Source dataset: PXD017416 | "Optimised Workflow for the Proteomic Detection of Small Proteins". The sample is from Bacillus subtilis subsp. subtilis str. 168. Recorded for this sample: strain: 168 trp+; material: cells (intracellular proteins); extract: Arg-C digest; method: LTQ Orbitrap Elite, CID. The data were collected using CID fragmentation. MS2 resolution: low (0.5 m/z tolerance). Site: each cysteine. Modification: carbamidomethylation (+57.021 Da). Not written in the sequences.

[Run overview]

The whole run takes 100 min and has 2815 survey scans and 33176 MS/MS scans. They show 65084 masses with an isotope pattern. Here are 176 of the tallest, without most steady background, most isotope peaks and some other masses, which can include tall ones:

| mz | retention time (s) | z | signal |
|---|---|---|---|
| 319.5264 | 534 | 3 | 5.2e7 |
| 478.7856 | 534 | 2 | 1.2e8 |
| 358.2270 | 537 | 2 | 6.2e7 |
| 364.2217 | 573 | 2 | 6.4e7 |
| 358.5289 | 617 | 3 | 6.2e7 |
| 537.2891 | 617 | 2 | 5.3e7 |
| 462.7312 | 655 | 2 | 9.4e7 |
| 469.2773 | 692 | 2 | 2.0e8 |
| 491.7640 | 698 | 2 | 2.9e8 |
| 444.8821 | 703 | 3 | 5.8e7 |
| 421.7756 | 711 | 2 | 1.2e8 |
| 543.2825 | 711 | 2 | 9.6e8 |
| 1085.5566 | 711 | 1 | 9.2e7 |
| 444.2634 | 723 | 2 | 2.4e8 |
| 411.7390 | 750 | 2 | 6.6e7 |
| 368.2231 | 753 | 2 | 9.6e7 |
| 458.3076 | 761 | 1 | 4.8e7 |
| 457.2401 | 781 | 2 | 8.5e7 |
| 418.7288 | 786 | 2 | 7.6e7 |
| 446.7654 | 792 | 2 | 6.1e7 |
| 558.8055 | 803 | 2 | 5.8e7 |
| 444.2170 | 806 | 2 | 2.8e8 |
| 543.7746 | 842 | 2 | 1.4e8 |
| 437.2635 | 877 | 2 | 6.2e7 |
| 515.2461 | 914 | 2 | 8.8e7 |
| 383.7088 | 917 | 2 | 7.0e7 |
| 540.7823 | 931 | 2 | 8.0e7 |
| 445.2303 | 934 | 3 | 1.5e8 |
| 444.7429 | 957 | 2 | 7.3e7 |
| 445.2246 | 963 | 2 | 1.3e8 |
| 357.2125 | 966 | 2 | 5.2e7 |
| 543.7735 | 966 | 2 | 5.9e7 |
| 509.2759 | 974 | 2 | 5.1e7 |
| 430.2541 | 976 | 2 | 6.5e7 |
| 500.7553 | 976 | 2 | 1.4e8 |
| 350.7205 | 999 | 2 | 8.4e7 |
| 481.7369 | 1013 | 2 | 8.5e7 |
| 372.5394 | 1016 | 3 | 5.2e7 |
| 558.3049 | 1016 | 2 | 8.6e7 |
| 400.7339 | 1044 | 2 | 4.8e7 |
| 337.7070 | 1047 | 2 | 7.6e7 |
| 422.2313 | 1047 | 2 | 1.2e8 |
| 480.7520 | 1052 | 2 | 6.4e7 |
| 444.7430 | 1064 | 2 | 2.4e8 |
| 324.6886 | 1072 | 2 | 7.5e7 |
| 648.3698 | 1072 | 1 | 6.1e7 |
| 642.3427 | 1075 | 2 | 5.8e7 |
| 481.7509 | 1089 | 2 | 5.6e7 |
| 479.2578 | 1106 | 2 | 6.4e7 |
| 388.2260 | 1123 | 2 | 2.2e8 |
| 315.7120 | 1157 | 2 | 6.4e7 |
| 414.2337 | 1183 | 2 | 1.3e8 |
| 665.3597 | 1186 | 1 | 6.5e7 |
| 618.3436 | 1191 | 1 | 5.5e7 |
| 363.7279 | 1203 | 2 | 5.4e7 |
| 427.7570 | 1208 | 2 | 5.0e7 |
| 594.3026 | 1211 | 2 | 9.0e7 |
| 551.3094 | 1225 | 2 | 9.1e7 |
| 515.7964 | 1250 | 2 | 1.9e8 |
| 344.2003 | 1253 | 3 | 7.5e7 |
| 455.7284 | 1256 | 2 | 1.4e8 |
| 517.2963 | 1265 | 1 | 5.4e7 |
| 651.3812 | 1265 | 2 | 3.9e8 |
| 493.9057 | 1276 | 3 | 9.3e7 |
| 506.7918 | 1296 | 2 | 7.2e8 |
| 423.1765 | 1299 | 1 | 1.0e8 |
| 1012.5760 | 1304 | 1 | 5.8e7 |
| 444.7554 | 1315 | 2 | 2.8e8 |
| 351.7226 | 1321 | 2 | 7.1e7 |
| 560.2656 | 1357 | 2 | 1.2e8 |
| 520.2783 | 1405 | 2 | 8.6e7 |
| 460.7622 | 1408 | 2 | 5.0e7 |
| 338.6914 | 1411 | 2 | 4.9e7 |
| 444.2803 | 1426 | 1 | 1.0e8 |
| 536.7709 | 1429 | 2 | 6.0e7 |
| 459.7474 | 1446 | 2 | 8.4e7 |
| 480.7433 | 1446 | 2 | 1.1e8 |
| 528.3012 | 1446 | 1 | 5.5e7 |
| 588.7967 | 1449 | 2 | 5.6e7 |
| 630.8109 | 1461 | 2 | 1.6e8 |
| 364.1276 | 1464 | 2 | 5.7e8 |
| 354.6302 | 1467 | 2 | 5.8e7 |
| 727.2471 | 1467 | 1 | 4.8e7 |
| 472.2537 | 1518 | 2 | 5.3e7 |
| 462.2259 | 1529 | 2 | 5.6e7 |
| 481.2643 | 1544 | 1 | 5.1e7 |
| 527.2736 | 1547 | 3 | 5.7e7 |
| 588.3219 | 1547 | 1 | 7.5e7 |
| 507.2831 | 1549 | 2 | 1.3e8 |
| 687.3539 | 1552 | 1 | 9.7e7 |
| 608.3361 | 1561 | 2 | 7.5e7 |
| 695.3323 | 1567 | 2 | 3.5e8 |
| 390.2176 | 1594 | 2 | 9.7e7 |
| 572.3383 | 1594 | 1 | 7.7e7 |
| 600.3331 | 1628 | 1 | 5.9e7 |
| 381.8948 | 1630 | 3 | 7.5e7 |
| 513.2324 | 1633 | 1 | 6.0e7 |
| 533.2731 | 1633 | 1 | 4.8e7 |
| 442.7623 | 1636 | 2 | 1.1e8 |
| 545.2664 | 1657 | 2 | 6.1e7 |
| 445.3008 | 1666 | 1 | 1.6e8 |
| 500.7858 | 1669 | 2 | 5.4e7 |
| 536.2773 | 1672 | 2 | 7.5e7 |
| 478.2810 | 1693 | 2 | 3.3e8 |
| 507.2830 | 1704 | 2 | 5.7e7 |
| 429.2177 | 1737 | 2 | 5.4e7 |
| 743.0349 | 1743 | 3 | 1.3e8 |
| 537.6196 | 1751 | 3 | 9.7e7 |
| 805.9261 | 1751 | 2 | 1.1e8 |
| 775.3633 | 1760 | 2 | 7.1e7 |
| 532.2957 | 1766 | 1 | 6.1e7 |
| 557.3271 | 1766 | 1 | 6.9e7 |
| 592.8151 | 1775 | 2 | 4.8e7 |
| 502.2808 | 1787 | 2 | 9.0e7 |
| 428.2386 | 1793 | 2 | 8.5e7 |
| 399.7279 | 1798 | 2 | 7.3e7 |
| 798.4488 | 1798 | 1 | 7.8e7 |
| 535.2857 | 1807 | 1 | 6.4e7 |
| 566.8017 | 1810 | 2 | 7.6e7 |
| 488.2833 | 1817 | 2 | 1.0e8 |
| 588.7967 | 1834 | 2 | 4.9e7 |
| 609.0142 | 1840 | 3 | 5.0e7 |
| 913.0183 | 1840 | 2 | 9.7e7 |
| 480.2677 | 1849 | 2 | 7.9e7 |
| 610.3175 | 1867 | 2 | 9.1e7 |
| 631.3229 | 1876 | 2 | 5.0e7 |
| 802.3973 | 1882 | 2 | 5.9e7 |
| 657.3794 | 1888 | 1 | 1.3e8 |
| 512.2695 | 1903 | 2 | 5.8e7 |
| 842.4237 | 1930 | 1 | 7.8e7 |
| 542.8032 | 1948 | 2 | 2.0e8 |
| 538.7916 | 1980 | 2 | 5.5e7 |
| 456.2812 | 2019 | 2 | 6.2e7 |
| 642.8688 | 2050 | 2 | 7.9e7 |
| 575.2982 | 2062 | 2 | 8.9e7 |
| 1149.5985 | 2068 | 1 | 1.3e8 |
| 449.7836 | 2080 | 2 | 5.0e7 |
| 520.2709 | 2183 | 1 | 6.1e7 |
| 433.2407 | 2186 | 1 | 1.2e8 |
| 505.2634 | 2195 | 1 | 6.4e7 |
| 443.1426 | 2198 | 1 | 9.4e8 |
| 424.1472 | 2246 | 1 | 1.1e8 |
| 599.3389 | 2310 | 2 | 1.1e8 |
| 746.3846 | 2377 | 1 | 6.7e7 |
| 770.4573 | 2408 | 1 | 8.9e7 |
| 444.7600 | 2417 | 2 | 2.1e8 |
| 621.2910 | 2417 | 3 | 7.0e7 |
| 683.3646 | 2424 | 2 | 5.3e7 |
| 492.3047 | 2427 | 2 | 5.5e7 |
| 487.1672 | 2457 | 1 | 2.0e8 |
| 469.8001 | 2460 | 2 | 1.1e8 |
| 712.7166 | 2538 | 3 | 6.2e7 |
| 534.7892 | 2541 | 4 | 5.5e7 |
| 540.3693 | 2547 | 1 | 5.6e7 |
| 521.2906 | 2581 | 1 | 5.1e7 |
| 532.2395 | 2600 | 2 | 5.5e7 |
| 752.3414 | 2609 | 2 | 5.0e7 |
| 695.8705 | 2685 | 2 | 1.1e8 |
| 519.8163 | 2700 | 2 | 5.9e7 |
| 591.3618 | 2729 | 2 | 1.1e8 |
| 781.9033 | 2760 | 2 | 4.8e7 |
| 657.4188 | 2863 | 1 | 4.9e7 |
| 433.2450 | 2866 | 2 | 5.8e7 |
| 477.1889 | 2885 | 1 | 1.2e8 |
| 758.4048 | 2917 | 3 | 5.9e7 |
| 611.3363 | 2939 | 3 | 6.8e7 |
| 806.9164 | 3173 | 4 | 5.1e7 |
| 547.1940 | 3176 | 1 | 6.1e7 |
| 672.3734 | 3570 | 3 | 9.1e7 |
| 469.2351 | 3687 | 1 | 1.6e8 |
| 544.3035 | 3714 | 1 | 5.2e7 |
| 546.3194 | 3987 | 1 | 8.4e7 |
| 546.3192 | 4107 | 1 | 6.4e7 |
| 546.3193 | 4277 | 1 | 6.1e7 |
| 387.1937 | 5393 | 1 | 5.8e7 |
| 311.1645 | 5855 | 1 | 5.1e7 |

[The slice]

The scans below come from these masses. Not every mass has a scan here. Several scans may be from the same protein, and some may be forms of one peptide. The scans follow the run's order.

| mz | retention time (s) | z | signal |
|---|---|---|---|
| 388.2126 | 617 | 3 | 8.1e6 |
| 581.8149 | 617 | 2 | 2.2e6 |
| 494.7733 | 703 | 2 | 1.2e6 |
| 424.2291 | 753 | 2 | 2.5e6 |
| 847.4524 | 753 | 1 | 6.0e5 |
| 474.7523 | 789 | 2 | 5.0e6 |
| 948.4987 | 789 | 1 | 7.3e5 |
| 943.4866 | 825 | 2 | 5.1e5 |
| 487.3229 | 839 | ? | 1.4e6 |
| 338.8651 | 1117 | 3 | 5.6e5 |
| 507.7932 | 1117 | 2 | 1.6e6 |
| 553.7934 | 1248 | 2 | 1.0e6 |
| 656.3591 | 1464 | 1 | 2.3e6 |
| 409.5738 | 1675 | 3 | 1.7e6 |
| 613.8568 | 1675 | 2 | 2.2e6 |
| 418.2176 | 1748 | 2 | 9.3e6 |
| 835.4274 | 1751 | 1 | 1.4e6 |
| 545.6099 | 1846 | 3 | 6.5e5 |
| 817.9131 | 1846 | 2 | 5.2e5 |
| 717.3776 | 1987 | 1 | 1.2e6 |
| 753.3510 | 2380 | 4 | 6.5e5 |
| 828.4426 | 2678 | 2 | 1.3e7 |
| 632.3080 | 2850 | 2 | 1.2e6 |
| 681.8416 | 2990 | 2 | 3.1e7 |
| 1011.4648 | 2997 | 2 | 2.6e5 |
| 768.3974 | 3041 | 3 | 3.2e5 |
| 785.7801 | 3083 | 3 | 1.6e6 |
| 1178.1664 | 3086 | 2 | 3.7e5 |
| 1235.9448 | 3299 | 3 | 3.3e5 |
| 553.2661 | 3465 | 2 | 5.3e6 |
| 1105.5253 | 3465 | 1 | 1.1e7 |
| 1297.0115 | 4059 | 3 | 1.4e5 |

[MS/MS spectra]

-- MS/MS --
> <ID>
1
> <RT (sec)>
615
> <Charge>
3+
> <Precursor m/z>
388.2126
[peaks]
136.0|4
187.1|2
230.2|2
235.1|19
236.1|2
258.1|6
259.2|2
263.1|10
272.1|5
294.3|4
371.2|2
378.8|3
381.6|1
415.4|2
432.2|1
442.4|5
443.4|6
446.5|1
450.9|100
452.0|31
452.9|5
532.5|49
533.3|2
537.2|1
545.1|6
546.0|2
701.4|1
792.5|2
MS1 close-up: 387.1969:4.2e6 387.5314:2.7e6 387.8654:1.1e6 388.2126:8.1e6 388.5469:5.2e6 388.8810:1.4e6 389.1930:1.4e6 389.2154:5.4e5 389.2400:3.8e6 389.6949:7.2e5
Interpreted peaks: y2 = 272.1; y3 = 371.2; y6 = 701.4; y8^2+ = 450.9; y9^2+ = 532.5; b2 = 263.1; a2 = 235.1; imm. Y = 136.0
Proposed peptide: VYAKSNEVPR
Confidence: very strong, 99%

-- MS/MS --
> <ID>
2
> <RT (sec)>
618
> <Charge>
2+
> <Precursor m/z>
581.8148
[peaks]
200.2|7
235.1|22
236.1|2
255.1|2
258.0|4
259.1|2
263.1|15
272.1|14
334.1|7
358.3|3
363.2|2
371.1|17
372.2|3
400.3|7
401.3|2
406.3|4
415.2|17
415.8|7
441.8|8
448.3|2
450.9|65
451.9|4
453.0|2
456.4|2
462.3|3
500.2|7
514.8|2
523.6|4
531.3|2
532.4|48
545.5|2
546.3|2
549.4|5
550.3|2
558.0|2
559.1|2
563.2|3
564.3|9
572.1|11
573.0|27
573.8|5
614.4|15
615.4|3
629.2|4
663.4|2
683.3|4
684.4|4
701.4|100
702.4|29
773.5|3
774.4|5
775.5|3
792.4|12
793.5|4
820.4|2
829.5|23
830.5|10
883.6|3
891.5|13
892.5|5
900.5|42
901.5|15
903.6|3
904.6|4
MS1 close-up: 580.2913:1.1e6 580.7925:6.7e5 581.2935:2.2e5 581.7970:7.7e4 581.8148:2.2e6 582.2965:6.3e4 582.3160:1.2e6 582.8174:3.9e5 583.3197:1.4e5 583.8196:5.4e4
Same neutral mass as scan 1, in a different charge state and at about the same time. The peaks in common include scan 1's b2, y2, y3, y6, y8^2+ and y9^2+.
Interpreted peaks: y2 = 272.1; y3 = 371.1; y4 = 500.2; y5 = 614.4; y6 = 701.4; y7 = 829.5; y7^2+ = 415.2; y8 = 900.5; y8^2+ = 450.9; y9^2+ = 532.4; b2 = 263.1; b3 = 334.1; b4 = 462.3; b5 = 549.4; b6 = 663.4; b7 = 792.4; b8 = 891.5; y2-17 = 255.1; y6-18 = 683.3; y8-17 = 883.6; y8-18^2+ = 441.8; b5-18 = 531.3; b7-18 = 774.4; a2 = 235.1; precursor-18^2+ = 573.0; y3 isotope = 372.2; b5 isotope = 550.3; y5 isotope = 615.4; y6 isotope = 702.4; b7 isotope = 793.5; y7 isotope = 830.5; b8 isotope = 892.5; y8 isotope = 901.5
Proposed peptide: VYAKSNEVPR
Confidence: very strong, 99%

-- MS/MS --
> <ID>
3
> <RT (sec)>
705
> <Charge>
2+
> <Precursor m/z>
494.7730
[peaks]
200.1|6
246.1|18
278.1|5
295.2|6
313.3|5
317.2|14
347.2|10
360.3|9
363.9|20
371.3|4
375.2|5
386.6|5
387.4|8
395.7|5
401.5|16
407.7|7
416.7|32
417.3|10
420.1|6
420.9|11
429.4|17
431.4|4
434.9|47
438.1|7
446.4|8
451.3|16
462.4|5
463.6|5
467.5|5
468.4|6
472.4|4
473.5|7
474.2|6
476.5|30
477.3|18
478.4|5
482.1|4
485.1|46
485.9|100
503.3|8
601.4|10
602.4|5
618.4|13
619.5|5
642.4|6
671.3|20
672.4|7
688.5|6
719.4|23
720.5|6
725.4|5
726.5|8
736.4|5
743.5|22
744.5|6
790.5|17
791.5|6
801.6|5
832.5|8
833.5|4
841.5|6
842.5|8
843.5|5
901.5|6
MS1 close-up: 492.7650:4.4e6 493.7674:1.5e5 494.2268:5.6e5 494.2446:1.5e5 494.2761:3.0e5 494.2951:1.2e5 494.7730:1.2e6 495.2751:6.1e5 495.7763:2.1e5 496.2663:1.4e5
Interpreted peaks: y2 = 246.1; y3 = 375.2; y4 = 503.3; y5 = 618.4; y6 = 719.4; y6^2+ = 360.3; y7 = 832.5; y7^2+ = 416.7; b4 = 371.3; b7 = 743.5; y5-17 = 601.4; b7-18 = 725.4; precursor-18^2+ = 485.9; y5-17 isotope = 602.4; y5 isotope = 619.5; y6 isotope = 720.5; b7 isotope = 744.5; y7 isotope = 833.5
Proposed peptide: GVLTDKEAR
Confidence: very strong, 99%

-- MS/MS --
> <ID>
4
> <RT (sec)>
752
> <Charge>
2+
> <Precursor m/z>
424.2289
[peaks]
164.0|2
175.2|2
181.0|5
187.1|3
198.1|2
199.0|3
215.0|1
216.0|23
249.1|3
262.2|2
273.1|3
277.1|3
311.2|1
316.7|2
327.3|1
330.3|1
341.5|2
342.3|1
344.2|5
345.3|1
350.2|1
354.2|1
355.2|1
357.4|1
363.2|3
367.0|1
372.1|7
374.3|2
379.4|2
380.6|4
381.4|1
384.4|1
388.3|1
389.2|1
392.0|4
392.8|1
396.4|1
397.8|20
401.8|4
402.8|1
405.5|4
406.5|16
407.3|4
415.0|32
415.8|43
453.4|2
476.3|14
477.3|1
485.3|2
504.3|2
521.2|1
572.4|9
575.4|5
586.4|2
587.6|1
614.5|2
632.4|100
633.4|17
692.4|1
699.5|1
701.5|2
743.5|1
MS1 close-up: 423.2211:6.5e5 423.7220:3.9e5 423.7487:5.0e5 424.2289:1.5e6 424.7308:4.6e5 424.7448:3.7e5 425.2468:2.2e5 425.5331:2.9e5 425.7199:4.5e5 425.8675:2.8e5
Interpreted peaks: y3 = 363.2; y4 = 476.3; y5 = 575.4; y6 = 632.4; y6^2+ = 316.7; b2 = 216.0; b3 = 273.1; b5 = 485.3; b6 = 586.4; b2-18 = 198.1; b2-17 = 199.0; a4 = 344.2; precursor-18^2+ = 415.0; y4 isotope = 477.3; y6 isotope = 633.4
Proposed peptide: SQGVLTDK
Confidence: very strong, 99%

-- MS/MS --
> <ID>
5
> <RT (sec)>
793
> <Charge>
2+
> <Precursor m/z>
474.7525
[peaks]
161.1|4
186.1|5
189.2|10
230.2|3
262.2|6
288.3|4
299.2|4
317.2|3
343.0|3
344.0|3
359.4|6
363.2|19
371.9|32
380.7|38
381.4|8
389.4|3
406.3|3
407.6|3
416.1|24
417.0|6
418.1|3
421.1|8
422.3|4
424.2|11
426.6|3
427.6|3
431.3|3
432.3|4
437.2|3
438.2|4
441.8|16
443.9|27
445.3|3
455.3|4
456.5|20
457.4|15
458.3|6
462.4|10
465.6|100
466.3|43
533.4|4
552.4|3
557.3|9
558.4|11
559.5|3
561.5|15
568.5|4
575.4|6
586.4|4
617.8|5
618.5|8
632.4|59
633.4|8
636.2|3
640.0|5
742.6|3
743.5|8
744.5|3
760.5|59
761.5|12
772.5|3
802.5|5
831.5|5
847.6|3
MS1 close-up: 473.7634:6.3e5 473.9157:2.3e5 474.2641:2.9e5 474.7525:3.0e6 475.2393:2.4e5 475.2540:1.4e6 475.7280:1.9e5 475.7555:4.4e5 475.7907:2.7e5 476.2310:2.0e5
Relative to scan 4, this peptide measures about 101.05 Da heavier. Recurring here: that scan's y3, y5 and y6. Shifted by that mass: that scan's b2 to 317.2 (b3 here), b5 to 586.4 (b6 here).
Interpreted peaks: y2 = 262.2; y3 = 363.2; y5 = 575.4; y6 = 632.4; y7 = 760.5; y7^2+ = 380.7; y8 = 847.6; y8^2+ = 424.2; b2 = 189.2; b3 = 317.2; b6 = 586.4; b8 = 802.5; y5-18 = 557.3; y7-17 = 743.5; y7-18^2+ = 371.9; b3-18 = 299.2; b5-18 = 455.3; a2 = 161.1; a5 = 445.3; y5-17 or a6 = 558.4; precursor-18^2+ = 465.6; y6 isotope = 633.4; y7-17 isotope = 744.5; y7 isotope = 761.5
Proposed peptide: TSQGVLTDK
Confidence: very strong, 99%

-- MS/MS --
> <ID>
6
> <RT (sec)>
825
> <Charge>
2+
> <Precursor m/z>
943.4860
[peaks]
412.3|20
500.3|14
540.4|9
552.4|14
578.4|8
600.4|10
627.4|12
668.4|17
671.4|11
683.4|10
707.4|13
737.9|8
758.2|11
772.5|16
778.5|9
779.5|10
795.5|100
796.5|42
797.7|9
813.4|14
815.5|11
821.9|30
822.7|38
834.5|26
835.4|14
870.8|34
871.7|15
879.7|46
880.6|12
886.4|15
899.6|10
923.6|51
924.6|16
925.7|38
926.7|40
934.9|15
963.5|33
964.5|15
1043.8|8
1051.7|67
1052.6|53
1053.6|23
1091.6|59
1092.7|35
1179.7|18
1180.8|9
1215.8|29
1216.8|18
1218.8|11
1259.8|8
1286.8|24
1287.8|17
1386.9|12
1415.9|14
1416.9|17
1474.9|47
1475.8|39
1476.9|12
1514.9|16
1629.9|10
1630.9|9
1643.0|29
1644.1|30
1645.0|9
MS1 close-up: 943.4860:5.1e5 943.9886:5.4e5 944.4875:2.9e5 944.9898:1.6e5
Interpreted peaks: y5 = 627.4; y15^2+ = 879.7; b13 = 1514.9; b14^2+ or y14-18^2+ = 821.9; b14 or y14-18 = 1643.0
Proposed peptide: QPDMSLIEETDRVKPK
Confidence: weak, 45%

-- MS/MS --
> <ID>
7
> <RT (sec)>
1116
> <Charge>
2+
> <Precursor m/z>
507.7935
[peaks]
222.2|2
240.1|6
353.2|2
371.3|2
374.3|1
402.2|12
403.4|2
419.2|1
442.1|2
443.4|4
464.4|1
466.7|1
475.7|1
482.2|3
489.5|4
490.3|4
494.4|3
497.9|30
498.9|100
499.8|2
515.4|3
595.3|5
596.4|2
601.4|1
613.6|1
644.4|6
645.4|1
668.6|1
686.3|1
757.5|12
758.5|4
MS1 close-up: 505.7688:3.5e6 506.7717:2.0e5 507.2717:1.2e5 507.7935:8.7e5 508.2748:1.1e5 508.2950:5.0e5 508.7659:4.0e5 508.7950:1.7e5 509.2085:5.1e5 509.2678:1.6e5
Interpreted peaks: y4 = 402.2; y5 = 515.4; y6 = 644.4; y7 = 757.5; y8^2+ = 443.4; b3 = 371.3; b2-18 = 240.1; b3-18 = 353.2; b4-18 = 482.2; b5-18 = 595.3; precursor-18^2+ = 498.9; y4 isotope = 403.4; y6 isotope = 645.4; y7 isotope = 758.5
Proposed peptide: EKLEIPASK
Confidence: very strong, 99%

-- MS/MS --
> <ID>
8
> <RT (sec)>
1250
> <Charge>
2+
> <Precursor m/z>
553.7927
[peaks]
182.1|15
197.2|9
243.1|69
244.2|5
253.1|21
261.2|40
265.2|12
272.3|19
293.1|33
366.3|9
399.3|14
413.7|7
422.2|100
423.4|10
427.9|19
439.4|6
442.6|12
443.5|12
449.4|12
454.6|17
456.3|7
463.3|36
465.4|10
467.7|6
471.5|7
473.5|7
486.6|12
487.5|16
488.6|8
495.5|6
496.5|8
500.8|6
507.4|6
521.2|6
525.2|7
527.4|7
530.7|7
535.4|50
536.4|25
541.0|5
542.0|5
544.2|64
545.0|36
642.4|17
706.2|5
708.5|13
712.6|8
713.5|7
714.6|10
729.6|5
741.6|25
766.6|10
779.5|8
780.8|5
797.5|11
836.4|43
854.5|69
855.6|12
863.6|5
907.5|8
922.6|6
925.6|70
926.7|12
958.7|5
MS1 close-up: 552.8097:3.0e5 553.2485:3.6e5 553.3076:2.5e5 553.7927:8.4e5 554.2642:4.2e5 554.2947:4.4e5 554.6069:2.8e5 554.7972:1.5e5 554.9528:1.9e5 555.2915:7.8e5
Interpreted peaks: y1 = 182.1; y2 = 253.1; y3 = 366.3; y4 = 465.4; y7 = 708.5; y8 = 779.5; b4 = 399.3; b5 = 456.3; b7 = 642.4; b8 = 741.6; b9 = 854.5; b9^2+ = 427.9; b10 = 925.6; b10^2+ = 463.3; b5-17 = 439.4; b6-18 = 495.5; b9-18 = 836.4; b9 isotope = 855.6; b10 isotope = 926.7
Proposed peptide: AKQAGGEVLAY
Confidence: very strong, 99%

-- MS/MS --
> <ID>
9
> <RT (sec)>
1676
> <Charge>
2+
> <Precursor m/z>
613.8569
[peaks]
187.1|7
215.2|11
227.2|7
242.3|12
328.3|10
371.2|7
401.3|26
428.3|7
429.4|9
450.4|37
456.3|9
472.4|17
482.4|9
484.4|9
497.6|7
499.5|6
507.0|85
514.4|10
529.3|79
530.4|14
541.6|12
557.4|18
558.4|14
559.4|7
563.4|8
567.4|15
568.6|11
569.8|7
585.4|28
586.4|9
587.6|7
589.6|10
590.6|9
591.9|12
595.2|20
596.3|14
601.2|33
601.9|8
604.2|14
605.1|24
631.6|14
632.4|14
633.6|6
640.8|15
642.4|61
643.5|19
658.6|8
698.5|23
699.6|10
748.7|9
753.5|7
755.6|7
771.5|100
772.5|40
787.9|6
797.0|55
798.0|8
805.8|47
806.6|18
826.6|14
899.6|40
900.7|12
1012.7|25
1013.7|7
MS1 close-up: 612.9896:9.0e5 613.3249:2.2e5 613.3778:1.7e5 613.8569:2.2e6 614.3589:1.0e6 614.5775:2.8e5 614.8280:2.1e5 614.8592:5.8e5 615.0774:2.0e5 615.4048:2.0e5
Interpreted peaks: y3 = 401.3; y4 = 472.4; y5 = 529.3; y6 = 642.4; y7 = 771.5; y8 = 899.6; y8^2+ = 450.4; y9 = 1012.7; y9^2+ = 507.0; y10^2+ = 563.4; b2 = 215.2; b3 = 328.3; b4 = 456.3; b5 = 585.4; b6 = 698.5; b7 = 755.6; b8 = 826.6; y7-18 = 753.5; b5-18 = 567.4; a2 = 187.1; a4 = 428.3; a5 = 557.4; precursor-18^2+ = 605.1; y5 isotope = 530.4; b5 isotope = 586.4; y6 isotope = 643.5; b6 isotope = 699.6; y7 isotope = 772.5; y8 isotope = 900.7; y9 isotope = 1013.7
Proposed peptide: TLLKELGAPER
Confidence: very strong, 99%

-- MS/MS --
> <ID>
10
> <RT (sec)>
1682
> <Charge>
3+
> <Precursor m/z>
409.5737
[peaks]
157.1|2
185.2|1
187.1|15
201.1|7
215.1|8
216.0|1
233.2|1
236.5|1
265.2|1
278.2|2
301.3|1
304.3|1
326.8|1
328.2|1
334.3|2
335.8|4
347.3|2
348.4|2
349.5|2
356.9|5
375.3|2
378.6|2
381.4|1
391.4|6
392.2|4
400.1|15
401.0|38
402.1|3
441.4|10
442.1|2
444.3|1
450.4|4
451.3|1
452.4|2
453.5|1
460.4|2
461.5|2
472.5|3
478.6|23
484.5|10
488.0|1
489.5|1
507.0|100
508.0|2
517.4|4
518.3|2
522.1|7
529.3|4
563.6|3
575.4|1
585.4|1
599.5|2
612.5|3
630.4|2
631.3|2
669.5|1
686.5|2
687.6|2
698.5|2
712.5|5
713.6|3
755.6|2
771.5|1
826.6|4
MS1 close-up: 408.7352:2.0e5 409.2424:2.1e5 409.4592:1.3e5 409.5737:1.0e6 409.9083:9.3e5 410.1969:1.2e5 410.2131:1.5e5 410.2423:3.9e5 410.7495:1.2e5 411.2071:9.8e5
The same neutral mass as scan 9, at another charge and at about the same time. Shared peaks include scan 9's b6, b7, b8, y3, y5, y8^2+, y9^2+ and y10^2+.
Interpreted peaks: y3 = 401.0; y3^2+ = 201.1; y5 = 529.3; y8^2+ = 450.4; y9^2+ = 507.0; y10^2+ = 563.6; b2 = 215.1; b6 = 698.5; b7 = 755.6; b8 = 826.6; y1-18 = 157.1; y8-18^2+ = 441.4; a2 = 187.1; y3 isotope = 402.1
Proposed peptide: TLLKELGAPER
Confidence: very strong, 99%

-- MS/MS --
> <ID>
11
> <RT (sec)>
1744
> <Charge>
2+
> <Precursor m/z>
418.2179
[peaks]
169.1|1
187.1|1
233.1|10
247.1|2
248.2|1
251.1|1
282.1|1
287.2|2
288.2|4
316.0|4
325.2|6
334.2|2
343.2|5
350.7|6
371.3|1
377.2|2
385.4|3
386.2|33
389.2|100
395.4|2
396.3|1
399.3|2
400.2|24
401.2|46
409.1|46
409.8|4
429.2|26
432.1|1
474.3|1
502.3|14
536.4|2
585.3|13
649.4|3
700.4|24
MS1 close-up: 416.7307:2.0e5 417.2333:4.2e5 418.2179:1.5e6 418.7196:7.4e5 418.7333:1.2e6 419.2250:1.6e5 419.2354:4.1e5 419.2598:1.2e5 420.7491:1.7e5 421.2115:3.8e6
Interpreted peaks: y2 = 233.1; y3 = 389.2; y4 = 502.3; y5 = 649.4; y5^2+ = 325.2; b3 = 334.2; b3-18 = 316.0; b4-18 = 429.2; b5-18 = 585.3; b6-18 = 700.4; precursor-18^2+ = 409.1
Proposed peptide: EGFIRDV
Confidence: very strong, 98%

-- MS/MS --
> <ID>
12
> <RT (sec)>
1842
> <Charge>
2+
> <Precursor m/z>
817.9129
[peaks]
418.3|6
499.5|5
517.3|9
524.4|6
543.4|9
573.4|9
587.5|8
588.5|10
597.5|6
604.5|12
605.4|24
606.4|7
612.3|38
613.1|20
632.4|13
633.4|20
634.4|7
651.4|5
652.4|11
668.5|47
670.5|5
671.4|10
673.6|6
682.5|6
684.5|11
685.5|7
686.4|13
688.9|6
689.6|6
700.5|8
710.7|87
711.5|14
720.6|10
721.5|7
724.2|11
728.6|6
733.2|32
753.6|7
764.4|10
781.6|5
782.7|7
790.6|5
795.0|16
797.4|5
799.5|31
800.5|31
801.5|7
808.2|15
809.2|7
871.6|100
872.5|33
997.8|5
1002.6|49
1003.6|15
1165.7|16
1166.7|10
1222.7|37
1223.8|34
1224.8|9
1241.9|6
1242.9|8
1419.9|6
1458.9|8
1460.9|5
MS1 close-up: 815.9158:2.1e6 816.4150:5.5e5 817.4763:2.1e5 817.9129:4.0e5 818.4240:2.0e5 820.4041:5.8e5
Interpreted peaks: y3 = 418.3; y4 = 517.3; y7 = 871.6; y8 = 1002.6; y9 = 1165.7; y10 = 1222.7; y10^2+ = 612.3; y11^2+ = 668.5; y12^2+ = 733.2; y13^2+ = 782.7; b6 = 633.4; b7 = 764.4; b13 = 1460.9; y4-18 = 499.5; y12-18^2+ = 724.2; a6 = 605.4; b6 isotope = 634.4; y7 isotope = 872.5; y8 isotope = 1003.6; y9 isotope = 1166.7; y10 isotope = 1223.8
Proposed peptide: AVELGYMPQEVKDR
Confidence: very strong, 99%

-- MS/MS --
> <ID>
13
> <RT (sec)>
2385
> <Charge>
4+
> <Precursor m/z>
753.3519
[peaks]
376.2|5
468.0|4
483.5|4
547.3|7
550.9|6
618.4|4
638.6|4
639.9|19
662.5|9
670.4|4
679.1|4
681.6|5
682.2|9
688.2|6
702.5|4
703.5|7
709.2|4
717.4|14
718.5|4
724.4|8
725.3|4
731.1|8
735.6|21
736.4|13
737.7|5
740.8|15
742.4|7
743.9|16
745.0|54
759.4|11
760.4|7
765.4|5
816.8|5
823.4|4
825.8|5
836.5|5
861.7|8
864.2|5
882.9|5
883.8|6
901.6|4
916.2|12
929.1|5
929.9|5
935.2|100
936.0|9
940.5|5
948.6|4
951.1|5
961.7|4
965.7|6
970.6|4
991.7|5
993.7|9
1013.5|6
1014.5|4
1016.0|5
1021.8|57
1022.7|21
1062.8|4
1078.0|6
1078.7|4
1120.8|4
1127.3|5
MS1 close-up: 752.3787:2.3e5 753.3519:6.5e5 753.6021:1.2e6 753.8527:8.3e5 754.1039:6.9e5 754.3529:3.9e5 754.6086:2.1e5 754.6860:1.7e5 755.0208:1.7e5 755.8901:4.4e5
Interpreted peaks: y4 = 547.3; y6 = 717.4; y17^3+ = 662.5; y18^2+ = 1021.8; y23^3+ = 861.7; y24^3+ = 916.2; y25^3+ = 935.2; b7 = 759.4; b14^2+ = 745.0; b14-18^2+ = 736.4; y11^2+ or b18^3+ = 639.9; y6 isotope = 718.5; b7 isotope = 760.4
Proposed peptide: AHGYDTNPIGGYDKENIAETFGLDKER
Confidence: very strong, 99%

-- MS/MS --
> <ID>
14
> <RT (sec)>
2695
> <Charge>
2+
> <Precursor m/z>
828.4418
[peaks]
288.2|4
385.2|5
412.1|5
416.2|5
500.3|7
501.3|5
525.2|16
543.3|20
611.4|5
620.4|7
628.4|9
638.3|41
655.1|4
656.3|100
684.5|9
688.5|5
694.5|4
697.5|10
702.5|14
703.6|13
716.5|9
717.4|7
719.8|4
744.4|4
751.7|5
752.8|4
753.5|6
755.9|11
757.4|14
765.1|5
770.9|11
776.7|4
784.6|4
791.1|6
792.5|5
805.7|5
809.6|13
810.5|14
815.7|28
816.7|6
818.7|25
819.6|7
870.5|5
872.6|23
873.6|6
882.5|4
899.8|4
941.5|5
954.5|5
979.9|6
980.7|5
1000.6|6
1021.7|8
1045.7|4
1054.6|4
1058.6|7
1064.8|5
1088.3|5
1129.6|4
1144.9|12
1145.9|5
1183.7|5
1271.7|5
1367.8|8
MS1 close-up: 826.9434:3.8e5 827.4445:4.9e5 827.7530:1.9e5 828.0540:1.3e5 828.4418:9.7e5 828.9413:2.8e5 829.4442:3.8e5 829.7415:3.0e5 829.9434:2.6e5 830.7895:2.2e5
Interpreted peaks: y2 = 288.2; y3 = 385.2; y6 = 702.5; y7 = 815.7; y8 = 872.6; y9 = 1000.6; y10 = 1129.6; b5 = 656.3; b8 = 954.5; b11 = 1271.7; y6-18 = 684.5; b5-18 = 638.3; a5 or y5-17 = 628.4; y7 isotope = 816.7; y8 isotope = 873.6
Proposed peptide: SYFEEKGIGFIPLR
Confidence: very strong, 99%

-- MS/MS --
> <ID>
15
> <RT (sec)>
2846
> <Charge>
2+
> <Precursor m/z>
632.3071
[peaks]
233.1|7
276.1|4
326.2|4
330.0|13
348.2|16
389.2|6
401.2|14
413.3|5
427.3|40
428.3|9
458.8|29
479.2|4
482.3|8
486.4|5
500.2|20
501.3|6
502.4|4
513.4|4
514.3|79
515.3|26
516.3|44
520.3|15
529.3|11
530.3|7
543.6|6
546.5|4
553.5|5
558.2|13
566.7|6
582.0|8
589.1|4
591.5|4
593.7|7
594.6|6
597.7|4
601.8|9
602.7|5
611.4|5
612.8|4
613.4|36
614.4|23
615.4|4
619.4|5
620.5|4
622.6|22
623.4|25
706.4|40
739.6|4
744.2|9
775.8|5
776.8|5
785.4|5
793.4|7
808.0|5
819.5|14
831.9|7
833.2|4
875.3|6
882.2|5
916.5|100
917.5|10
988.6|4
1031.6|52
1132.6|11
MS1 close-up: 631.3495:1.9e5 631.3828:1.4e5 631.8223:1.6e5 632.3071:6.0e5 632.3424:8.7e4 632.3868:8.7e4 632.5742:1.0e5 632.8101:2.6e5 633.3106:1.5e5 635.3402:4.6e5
Interpreted peaks: y2 = 276.1; y3 = 389.2; y4 = 520.3; y6 = 706.4; y7 = 819.5; y8 = 916.5; y8^2+ = 458.8; y9 = 1031.6; y9^2+ = 516.3; y10 = 1132.6; b2 = 233.1; b3 = 348.2; b7 = 744.2; b8 = 875.3; b9 = 988.6; y7-18^2+ = 401.2; b3-18 = 330.0; b4-18 = 427.3; b6-18 = 611.4; precursor-18^2+ = 623.4; b4-18 isotope = 428.3; y8 isotope = 917.5
Proposed peptide: MTDPIADMLTR
Confidence: very strong, 99%

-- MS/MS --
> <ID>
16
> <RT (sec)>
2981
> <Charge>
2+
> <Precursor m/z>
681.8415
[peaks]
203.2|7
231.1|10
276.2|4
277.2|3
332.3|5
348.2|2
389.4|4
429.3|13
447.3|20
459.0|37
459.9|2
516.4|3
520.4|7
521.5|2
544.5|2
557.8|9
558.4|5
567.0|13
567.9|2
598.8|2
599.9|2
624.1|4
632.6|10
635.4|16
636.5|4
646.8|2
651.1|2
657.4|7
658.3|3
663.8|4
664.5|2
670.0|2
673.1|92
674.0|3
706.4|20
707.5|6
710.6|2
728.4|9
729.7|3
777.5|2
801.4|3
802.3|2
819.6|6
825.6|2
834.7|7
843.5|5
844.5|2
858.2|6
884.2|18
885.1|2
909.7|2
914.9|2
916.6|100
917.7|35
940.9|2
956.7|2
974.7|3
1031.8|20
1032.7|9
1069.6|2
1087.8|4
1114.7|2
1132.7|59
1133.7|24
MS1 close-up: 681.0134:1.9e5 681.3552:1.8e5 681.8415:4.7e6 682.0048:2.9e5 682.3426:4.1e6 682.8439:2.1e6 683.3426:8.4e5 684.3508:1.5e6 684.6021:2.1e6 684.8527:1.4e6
Compared with scan 15, this peptide measures about 99.07 Da heavier. Shared peaks include that scan's y3, y4, y6, y7, y8, y8^2+, y9 and y10. Shifted by that mass: that scan's b2 to 332.3 (b3 here), b3 to 447.3 (b4 here), b7 to 843.5 (b8 here).
Interpreted peaks: y2 = 276.2; y3 = 389.4; y4 = 520.4; y5 = 635.4; y6 = 706.4; y7 = 819.6; y8 = 916.6; y8^2+ = 459.0; y9 = 1031.8; y10 = 1132.7; y10^2+ = 567.0; y11^2+ = 632.6; b2 = 231.1; b3 = 332.3; b4 = 447.3; b6 = 657.4; b7 = 728.4; b8 = 843.5; y10-18 = 1114.7; y10-18^2+ = 557.8; b4-18 = 429.3; b10-18 = 1069.6; a2 = 203.2; precursor-18^2+ = 673.1; y4 isotope = 521.5; y5 isotope = 636.5; b6 isotope = 658.3; y6 isotope = 707.5; b8 isotope = 844.5; y8 isotope = 917.7; y9 isotope = 1032.7; y10 isotope = 1133.7
Proposed peptide: VMTDPIADMLTR
Confidence: very strong, 99%

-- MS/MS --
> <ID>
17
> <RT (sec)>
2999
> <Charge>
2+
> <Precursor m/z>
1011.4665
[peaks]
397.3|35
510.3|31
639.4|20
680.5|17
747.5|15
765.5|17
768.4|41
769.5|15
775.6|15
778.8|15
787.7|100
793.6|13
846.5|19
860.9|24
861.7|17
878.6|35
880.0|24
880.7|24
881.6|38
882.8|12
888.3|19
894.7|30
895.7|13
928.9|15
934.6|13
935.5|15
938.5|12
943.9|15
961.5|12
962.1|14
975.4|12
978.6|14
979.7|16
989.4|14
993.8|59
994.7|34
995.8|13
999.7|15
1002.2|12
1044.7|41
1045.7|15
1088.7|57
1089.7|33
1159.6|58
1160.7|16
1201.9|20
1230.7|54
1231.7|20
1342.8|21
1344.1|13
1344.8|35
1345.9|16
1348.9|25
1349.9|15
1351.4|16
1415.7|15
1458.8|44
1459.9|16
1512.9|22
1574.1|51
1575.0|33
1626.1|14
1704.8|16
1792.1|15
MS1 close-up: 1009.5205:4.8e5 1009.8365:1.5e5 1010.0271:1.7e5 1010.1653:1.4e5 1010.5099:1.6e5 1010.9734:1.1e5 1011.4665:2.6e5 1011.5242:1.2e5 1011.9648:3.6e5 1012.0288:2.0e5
Interpreted peaks: y3 = 397.3; y4 = 510.3; y5 = 639.4; y6 = 768.4; y7 = 881.6; y8 = 1044.7; y9 = 1159.6; y10 = 1230.7; y11 = 1344.8; y12 = 1458.8; y14 = 1704.8; y16^2+ = 962.1; b9 = 978.6; b7-17 = 775.6; b8-17 = 846.5; b9-17 = 961.5; y6 isotope = 769.5; y8 isotope = 1045.7; y9 isotope = 1160.7; y10 isotope = 1231.7; y11 isotope = 1345.9; y12 isotope = 1459.9
Proposed peptide: VFADMNNADYLEEIYSK
Confidence: very strong, 99%

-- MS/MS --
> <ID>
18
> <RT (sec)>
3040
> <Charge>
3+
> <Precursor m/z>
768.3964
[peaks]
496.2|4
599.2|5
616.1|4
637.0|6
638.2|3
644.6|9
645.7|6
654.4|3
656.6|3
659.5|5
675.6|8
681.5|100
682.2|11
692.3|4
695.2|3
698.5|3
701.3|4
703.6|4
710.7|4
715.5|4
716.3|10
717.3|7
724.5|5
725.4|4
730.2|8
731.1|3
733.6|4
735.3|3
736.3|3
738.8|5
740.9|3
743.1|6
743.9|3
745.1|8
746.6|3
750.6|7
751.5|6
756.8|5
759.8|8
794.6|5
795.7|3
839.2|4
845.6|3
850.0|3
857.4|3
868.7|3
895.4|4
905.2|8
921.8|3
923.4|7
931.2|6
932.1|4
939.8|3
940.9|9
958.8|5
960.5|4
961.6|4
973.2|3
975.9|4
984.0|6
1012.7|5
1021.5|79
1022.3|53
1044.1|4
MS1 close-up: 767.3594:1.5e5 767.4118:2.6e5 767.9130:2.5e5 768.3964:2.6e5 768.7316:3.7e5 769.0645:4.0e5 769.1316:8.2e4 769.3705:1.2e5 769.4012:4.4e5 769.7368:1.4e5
Interpreted peaks: y4 = 496.2; y6 = 716.3; y8 = 960.5; y12^2+ = 644.6; y19^2+ = 1021.5; y19^3+ = 681.5
Proposed peptide: YVPVMLLSIGKAADEGYASYR
Confidence: very strong, 99%

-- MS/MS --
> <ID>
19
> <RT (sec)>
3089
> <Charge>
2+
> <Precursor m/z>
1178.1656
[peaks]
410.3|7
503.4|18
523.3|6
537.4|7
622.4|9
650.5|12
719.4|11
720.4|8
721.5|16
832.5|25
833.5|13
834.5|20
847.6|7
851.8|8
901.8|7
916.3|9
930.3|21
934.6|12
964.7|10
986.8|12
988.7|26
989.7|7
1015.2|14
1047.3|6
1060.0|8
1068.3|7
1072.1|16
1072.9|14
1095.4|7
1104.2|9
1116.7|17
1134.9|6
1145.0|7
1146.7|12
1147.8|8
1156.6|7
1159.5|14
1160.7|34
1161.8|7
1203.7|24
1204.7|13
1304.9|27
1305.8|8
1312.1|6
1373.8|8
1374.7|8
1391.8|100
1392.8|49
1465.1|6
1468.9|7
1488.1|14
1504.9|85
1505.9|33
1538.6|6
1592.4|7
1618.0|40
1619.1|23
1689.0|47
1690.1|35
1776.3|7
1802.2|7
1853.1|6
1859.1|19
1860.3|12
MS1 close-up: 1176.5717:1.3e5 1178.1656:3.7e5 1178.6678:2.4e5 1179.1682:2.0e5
Against scan 3, the neutral mass is about 1366.79 Da heavier. Recurring here: scan 3's y4, y6 and y7.
Interpreted peaks: y4 = 503.4; y6 = 719.4; y7 = 832.5; y9 = 988.7; y10 = 1116.7; y11 = 1203.7; y12 = 1304.9; y13 = 1391.8; y14 = 1504.9; y15 = 1618.0; y16 = 1689.0; y17 = 1802.2; y17^2+ = 901.8; y18 = 1859.1; y18^2+ = 930.3; y19^2+ = 986.8; y20^2+ = 1015.2; y21^2+ = 1072.1; b10 = 964.7; b19 = 1853.1; y13-18 = 1373.8; y13-17 = 1374.7; b6-17 = 537.4; b7-17 = 650.5; b8-17 = 721.5; b9-17 = 834.5; b12-18 = 1134.9; y7 isotope = 833.5; y9 isotope = 989.7; y11 isotope = 1204.7; y12 isotope = 1305.8; y13 isotope = 1392.8; y14 isotope = 1505.9; y16 isotope = 1690.1; y18 isotope = 1860.3
Proposed peptide: VLNGLGIAIISTSQGVLTDKEAR
Confidence: very strong, 99%

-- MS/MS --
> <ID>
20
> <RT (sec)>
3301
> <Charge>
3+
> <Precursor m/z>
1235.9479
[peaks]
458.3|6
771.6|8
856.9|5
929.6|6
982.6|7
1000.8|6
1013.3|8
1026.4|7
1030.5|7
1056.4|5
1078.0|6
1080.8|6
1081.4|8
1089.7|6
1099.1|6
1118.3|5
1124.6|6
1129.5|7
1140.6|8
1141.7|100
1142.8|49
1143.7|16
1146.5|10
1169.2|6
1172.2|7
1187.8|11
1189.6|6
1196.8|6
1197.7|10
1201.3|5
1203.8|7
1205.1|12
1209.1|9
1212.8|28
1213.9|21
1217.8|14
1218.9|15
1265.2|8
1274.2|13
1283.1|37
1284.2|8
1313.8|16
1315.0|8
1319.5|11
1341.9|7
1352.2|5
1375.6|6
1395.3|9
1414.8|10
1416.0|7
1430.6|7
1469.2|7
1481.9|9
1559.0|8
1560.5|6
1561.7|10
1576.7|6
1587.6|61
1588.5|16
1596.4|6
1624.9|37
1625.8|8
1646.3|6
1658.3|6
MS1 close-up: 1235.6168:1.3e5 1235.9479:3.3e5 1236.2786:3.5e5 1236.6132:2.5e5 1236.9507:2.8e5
Interpreted peaks: y3 = 458.3; y10 = 1141.7; y11 = 1212.8; y12 = 1313.8; y13 = 1414.8; b20^2+ = 1146.5; b23^2+ = 1283.1; b30^2+ = 1624.9; y10-17 = 1124.6; b23-18^2+ = 1274.2; a10 = 1089.7; a11 = 1218.9; y10 isotope = 1142.8; y11 isotope = 1213.9; y12 isotope = 1315.0; y13 isotope = 1416.0
Proposed peptide: N(+0.98)YDPAVKISKEEMTEILEEATTAPSSVNAQPWR
Confidence: moderate, 70%
Other contenders: NYDPAVKISKEEMTEILEEATTAPSSVNAQPWR with an M+1 precursor (very weak, 20%)
The extra dalton could be deamidation or an isotope peak.

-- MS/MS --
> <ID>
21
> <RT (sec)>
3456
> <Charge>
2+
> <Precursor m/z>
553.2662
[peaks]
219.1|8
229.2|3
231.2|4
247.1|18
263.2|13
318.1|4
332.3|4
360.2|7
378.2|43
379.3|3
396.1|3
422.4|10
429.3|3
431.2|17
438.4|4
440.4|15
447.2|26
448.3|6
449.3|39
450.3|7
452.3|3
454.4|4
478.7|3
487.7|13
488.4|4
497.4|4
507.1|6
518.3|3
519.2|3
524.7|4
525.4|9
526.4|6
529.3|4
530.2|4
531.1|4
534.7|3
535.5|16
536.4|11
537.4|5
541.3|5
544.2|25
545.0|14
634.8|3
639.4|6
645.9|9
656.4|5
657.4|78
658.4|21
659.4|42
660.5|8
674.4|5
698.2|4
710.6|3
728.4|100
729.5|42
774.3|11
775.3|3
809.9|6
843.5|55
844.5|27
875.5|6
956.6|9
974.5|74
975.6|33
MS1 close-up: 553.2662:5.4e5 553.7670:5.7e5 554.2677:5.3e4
Against scan 16, the neutral mass is about 257.15 Da lighter. The peaks in common include that scan's b2, b3, b4, b6, b7 and b8. Moved by the same mass: that scan's y4 to 263.2 (y2 here), y5 to 378.2 (y3 here), y6 to 449.3 (y4 here), y8 to 659.4 (y6 here), y9 to 774.3 (y7 here).
Interpreted peaks: y2 = 263.2; y3 = 378.2; y4 = 449.3; y6 = 659.4; y7 = 774.3; y8 = 875.5; b2 = 231.2; b3 = 332.3; b4 = 447.2; b6 = 657.4; b7 = 728.4; b8 = 843.5; b9 = 974.5; y3-18 = 360.2; y4-18 = 431.2; b4-18 = 429.3; b6-18 = 639.4; y3 isotope = 379.3; b4 isotope = 448.3; y4 isotope = 450.3; b6 isotope = 658.4; y6 isotope = 660.5; b7 isotope = 729.5; y7 isotope = 775.3; b8 isotope = 844.5; b9 isotope = 975.6
Proposed peptide: VMTDPIADML
Confidence: very strong, 99%

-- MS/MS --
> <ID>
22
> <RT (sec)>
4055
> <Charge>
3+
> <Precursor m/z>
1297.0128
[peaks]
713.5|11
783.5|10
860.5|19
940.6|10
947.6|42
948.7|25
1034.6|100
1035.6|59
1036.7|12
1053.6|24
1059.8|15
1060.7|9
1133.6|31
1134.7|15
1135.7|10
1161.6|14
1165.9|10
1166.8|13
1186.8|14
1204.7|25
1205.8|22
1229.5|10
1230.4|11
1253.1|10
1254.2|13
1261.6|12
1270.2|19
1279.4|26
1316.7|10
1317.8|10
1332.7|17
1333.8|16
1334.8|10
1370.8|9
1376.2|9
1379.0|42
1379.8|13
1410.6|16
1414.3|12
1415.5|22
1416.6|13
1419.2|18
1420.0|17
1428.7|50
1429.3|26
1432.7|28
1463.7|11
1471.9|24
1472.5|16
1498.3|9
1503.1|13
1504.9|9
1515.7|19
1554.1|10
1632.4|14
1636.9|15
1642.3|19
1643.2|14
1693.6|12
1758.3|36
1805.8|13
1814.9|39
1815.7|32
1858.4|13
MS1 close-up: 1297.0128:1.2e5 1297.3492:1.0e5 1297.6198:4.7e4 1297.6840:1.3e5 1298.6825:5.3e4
Interpreted peaks: y7 = 860.5; y8 = 947.6; y9 = 1034.6; y10 = 1133.6; y11 = 1204.7; y13 = 1432.7; y27^2+ = 1472.5; y28^2+ = 1554.1; b8 = 783.5; b10 = 1059.8; b23^2+ = 1229.5; b26^2+ = 1379.0; b27^2+ = 1428.7; b28^2+ = 1471.9; b29^2+ = 1515.7; b31^2+ = 1636.9; b33^2+ = 1758.3; b34^2+ = 1814.9; y12-17 = 1316.7; y8 isotope = 948.7; y9 isotope = 1035.6; b10 isotope = 1060.7; y10 isotope = 1134.7; y11 isotope = 1205.8
Proposed peptide: VDELGLGVYLPKEEVTVSSLQEAVQ(+0.98)AVSSDQELLSR
Confidence: weak, 40%
Other contenders: VDELGLGVYLPKEEVTVSSLQ(+0.98)EAVQAVSSDQELLSR (very weak, 35%)
These differ only in where the modification sits.

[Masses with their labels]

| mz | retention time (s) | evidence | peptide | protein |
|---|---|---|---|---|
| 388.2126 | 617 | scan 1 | VYAKSNEVPR | rpsH |
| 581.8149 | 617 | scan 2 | VYAKSNEVPR | rpsH |
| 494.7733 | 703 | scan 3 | GVLTDKEAR | rpsH |
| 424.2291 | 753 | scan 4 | SQGVLTDK | rpsH |
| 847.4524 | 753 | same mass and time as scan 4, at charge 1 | SQGVLTDK | rpsH |
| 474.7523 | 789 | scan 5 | TSQGVLTDK | rpsH |
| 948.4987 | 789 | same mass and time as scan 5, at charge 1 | TSQGVLTDK | rpsH |
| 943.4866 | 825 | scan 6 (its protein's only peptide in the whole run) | QPDMSLIEETDRVKPK (only a guess) | DUF5068 domain-containing protein (A0A0D1JBV8), if the peptide is right (rests on one peptide) |
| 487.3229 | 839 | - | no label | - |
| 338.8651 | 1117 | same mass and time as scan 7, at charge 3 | EKLEIPASK | rpsH |
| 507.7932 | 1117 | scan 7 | EKLEIPASK | rpsH |
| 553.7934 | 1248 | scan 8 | AKQAGGEVLAY | rpsH |
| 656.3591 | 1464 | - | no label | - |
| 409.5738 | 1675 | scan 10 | TLLKELGAPER | nadE |
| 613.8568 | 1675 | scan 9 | TLLKELGAPER | nadE |
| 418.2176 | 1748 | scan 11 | EGFIRDV | rpsH |
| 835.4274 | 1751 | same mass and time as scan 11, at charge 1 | EGFIRDV | rpsH |
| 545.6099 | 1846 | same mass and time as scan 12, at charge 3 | AVELGYMPQEVKDR | ydgI |
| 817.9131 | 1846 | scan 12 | AVELGYMPQEVKDR | ydgI |
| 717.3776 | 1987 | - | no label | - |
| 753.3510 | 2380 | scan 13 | AHGYDTNPIGGYDKENIAETFGLDKER | ydgI |
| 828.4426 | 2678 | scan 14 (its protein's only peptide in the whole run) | SYFEEKGIGFIPLR | yitS (rests on one peptide) |
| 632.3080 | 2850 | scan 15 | MTDPIADMLTR | rpsH |
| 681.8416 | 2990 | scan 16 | VMTDPIADMLTR | rpsH |
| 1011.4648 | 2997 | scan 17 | VFADMNNADYLEEIYSK | ydgI |
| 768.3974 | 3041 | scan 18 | YVPVMLLSIGKAADEGYASYR | ydgI |
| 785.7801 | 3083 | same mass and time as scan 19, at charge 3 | VLNGLGIAIISTSQGVLTDKEAR | rpsH |
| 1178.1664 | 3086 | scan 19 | VLNGLGIAIISTSQGVLTDKEAR | rpsH |
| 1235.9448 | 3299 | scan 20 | N(+0.98)YDPAVKISKEEMTEILEEATTAPSSVNAQPWR (uncertain) | ydgI |
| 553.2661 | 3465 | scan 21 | VMTDPIADML | rpsH |
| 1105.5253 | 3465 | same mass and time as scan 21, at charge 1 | VMTDPIADML | rpsH |
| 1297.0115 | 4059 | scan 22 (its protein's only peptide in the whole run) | VDELGLGVYLPKEEVTVSSLQEAVQ(+0.98)AVSSDQELLSR (only a guess) | yjiC, if the peptide is right (rests on one peptide) |

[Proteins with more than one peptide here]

- Scans 1, 2, 3, 4, 5, 7, 8, 11, 15, 16, 19 and 21: 11 peptides of Small ribosomal subunit protein uS8 (rpsH, P12879). These scans cover residues 2-13, 23-31, 43-49 and 87-130 of its 132 residues.
- Scans 12, 13, 17, 18 and 20: 5 peptides of Putative NAD(P)H nitroreductase YdgI (ydgI, P96707). These scans cover residues 19-51, 84-114 and 152-199 of its 209 residues.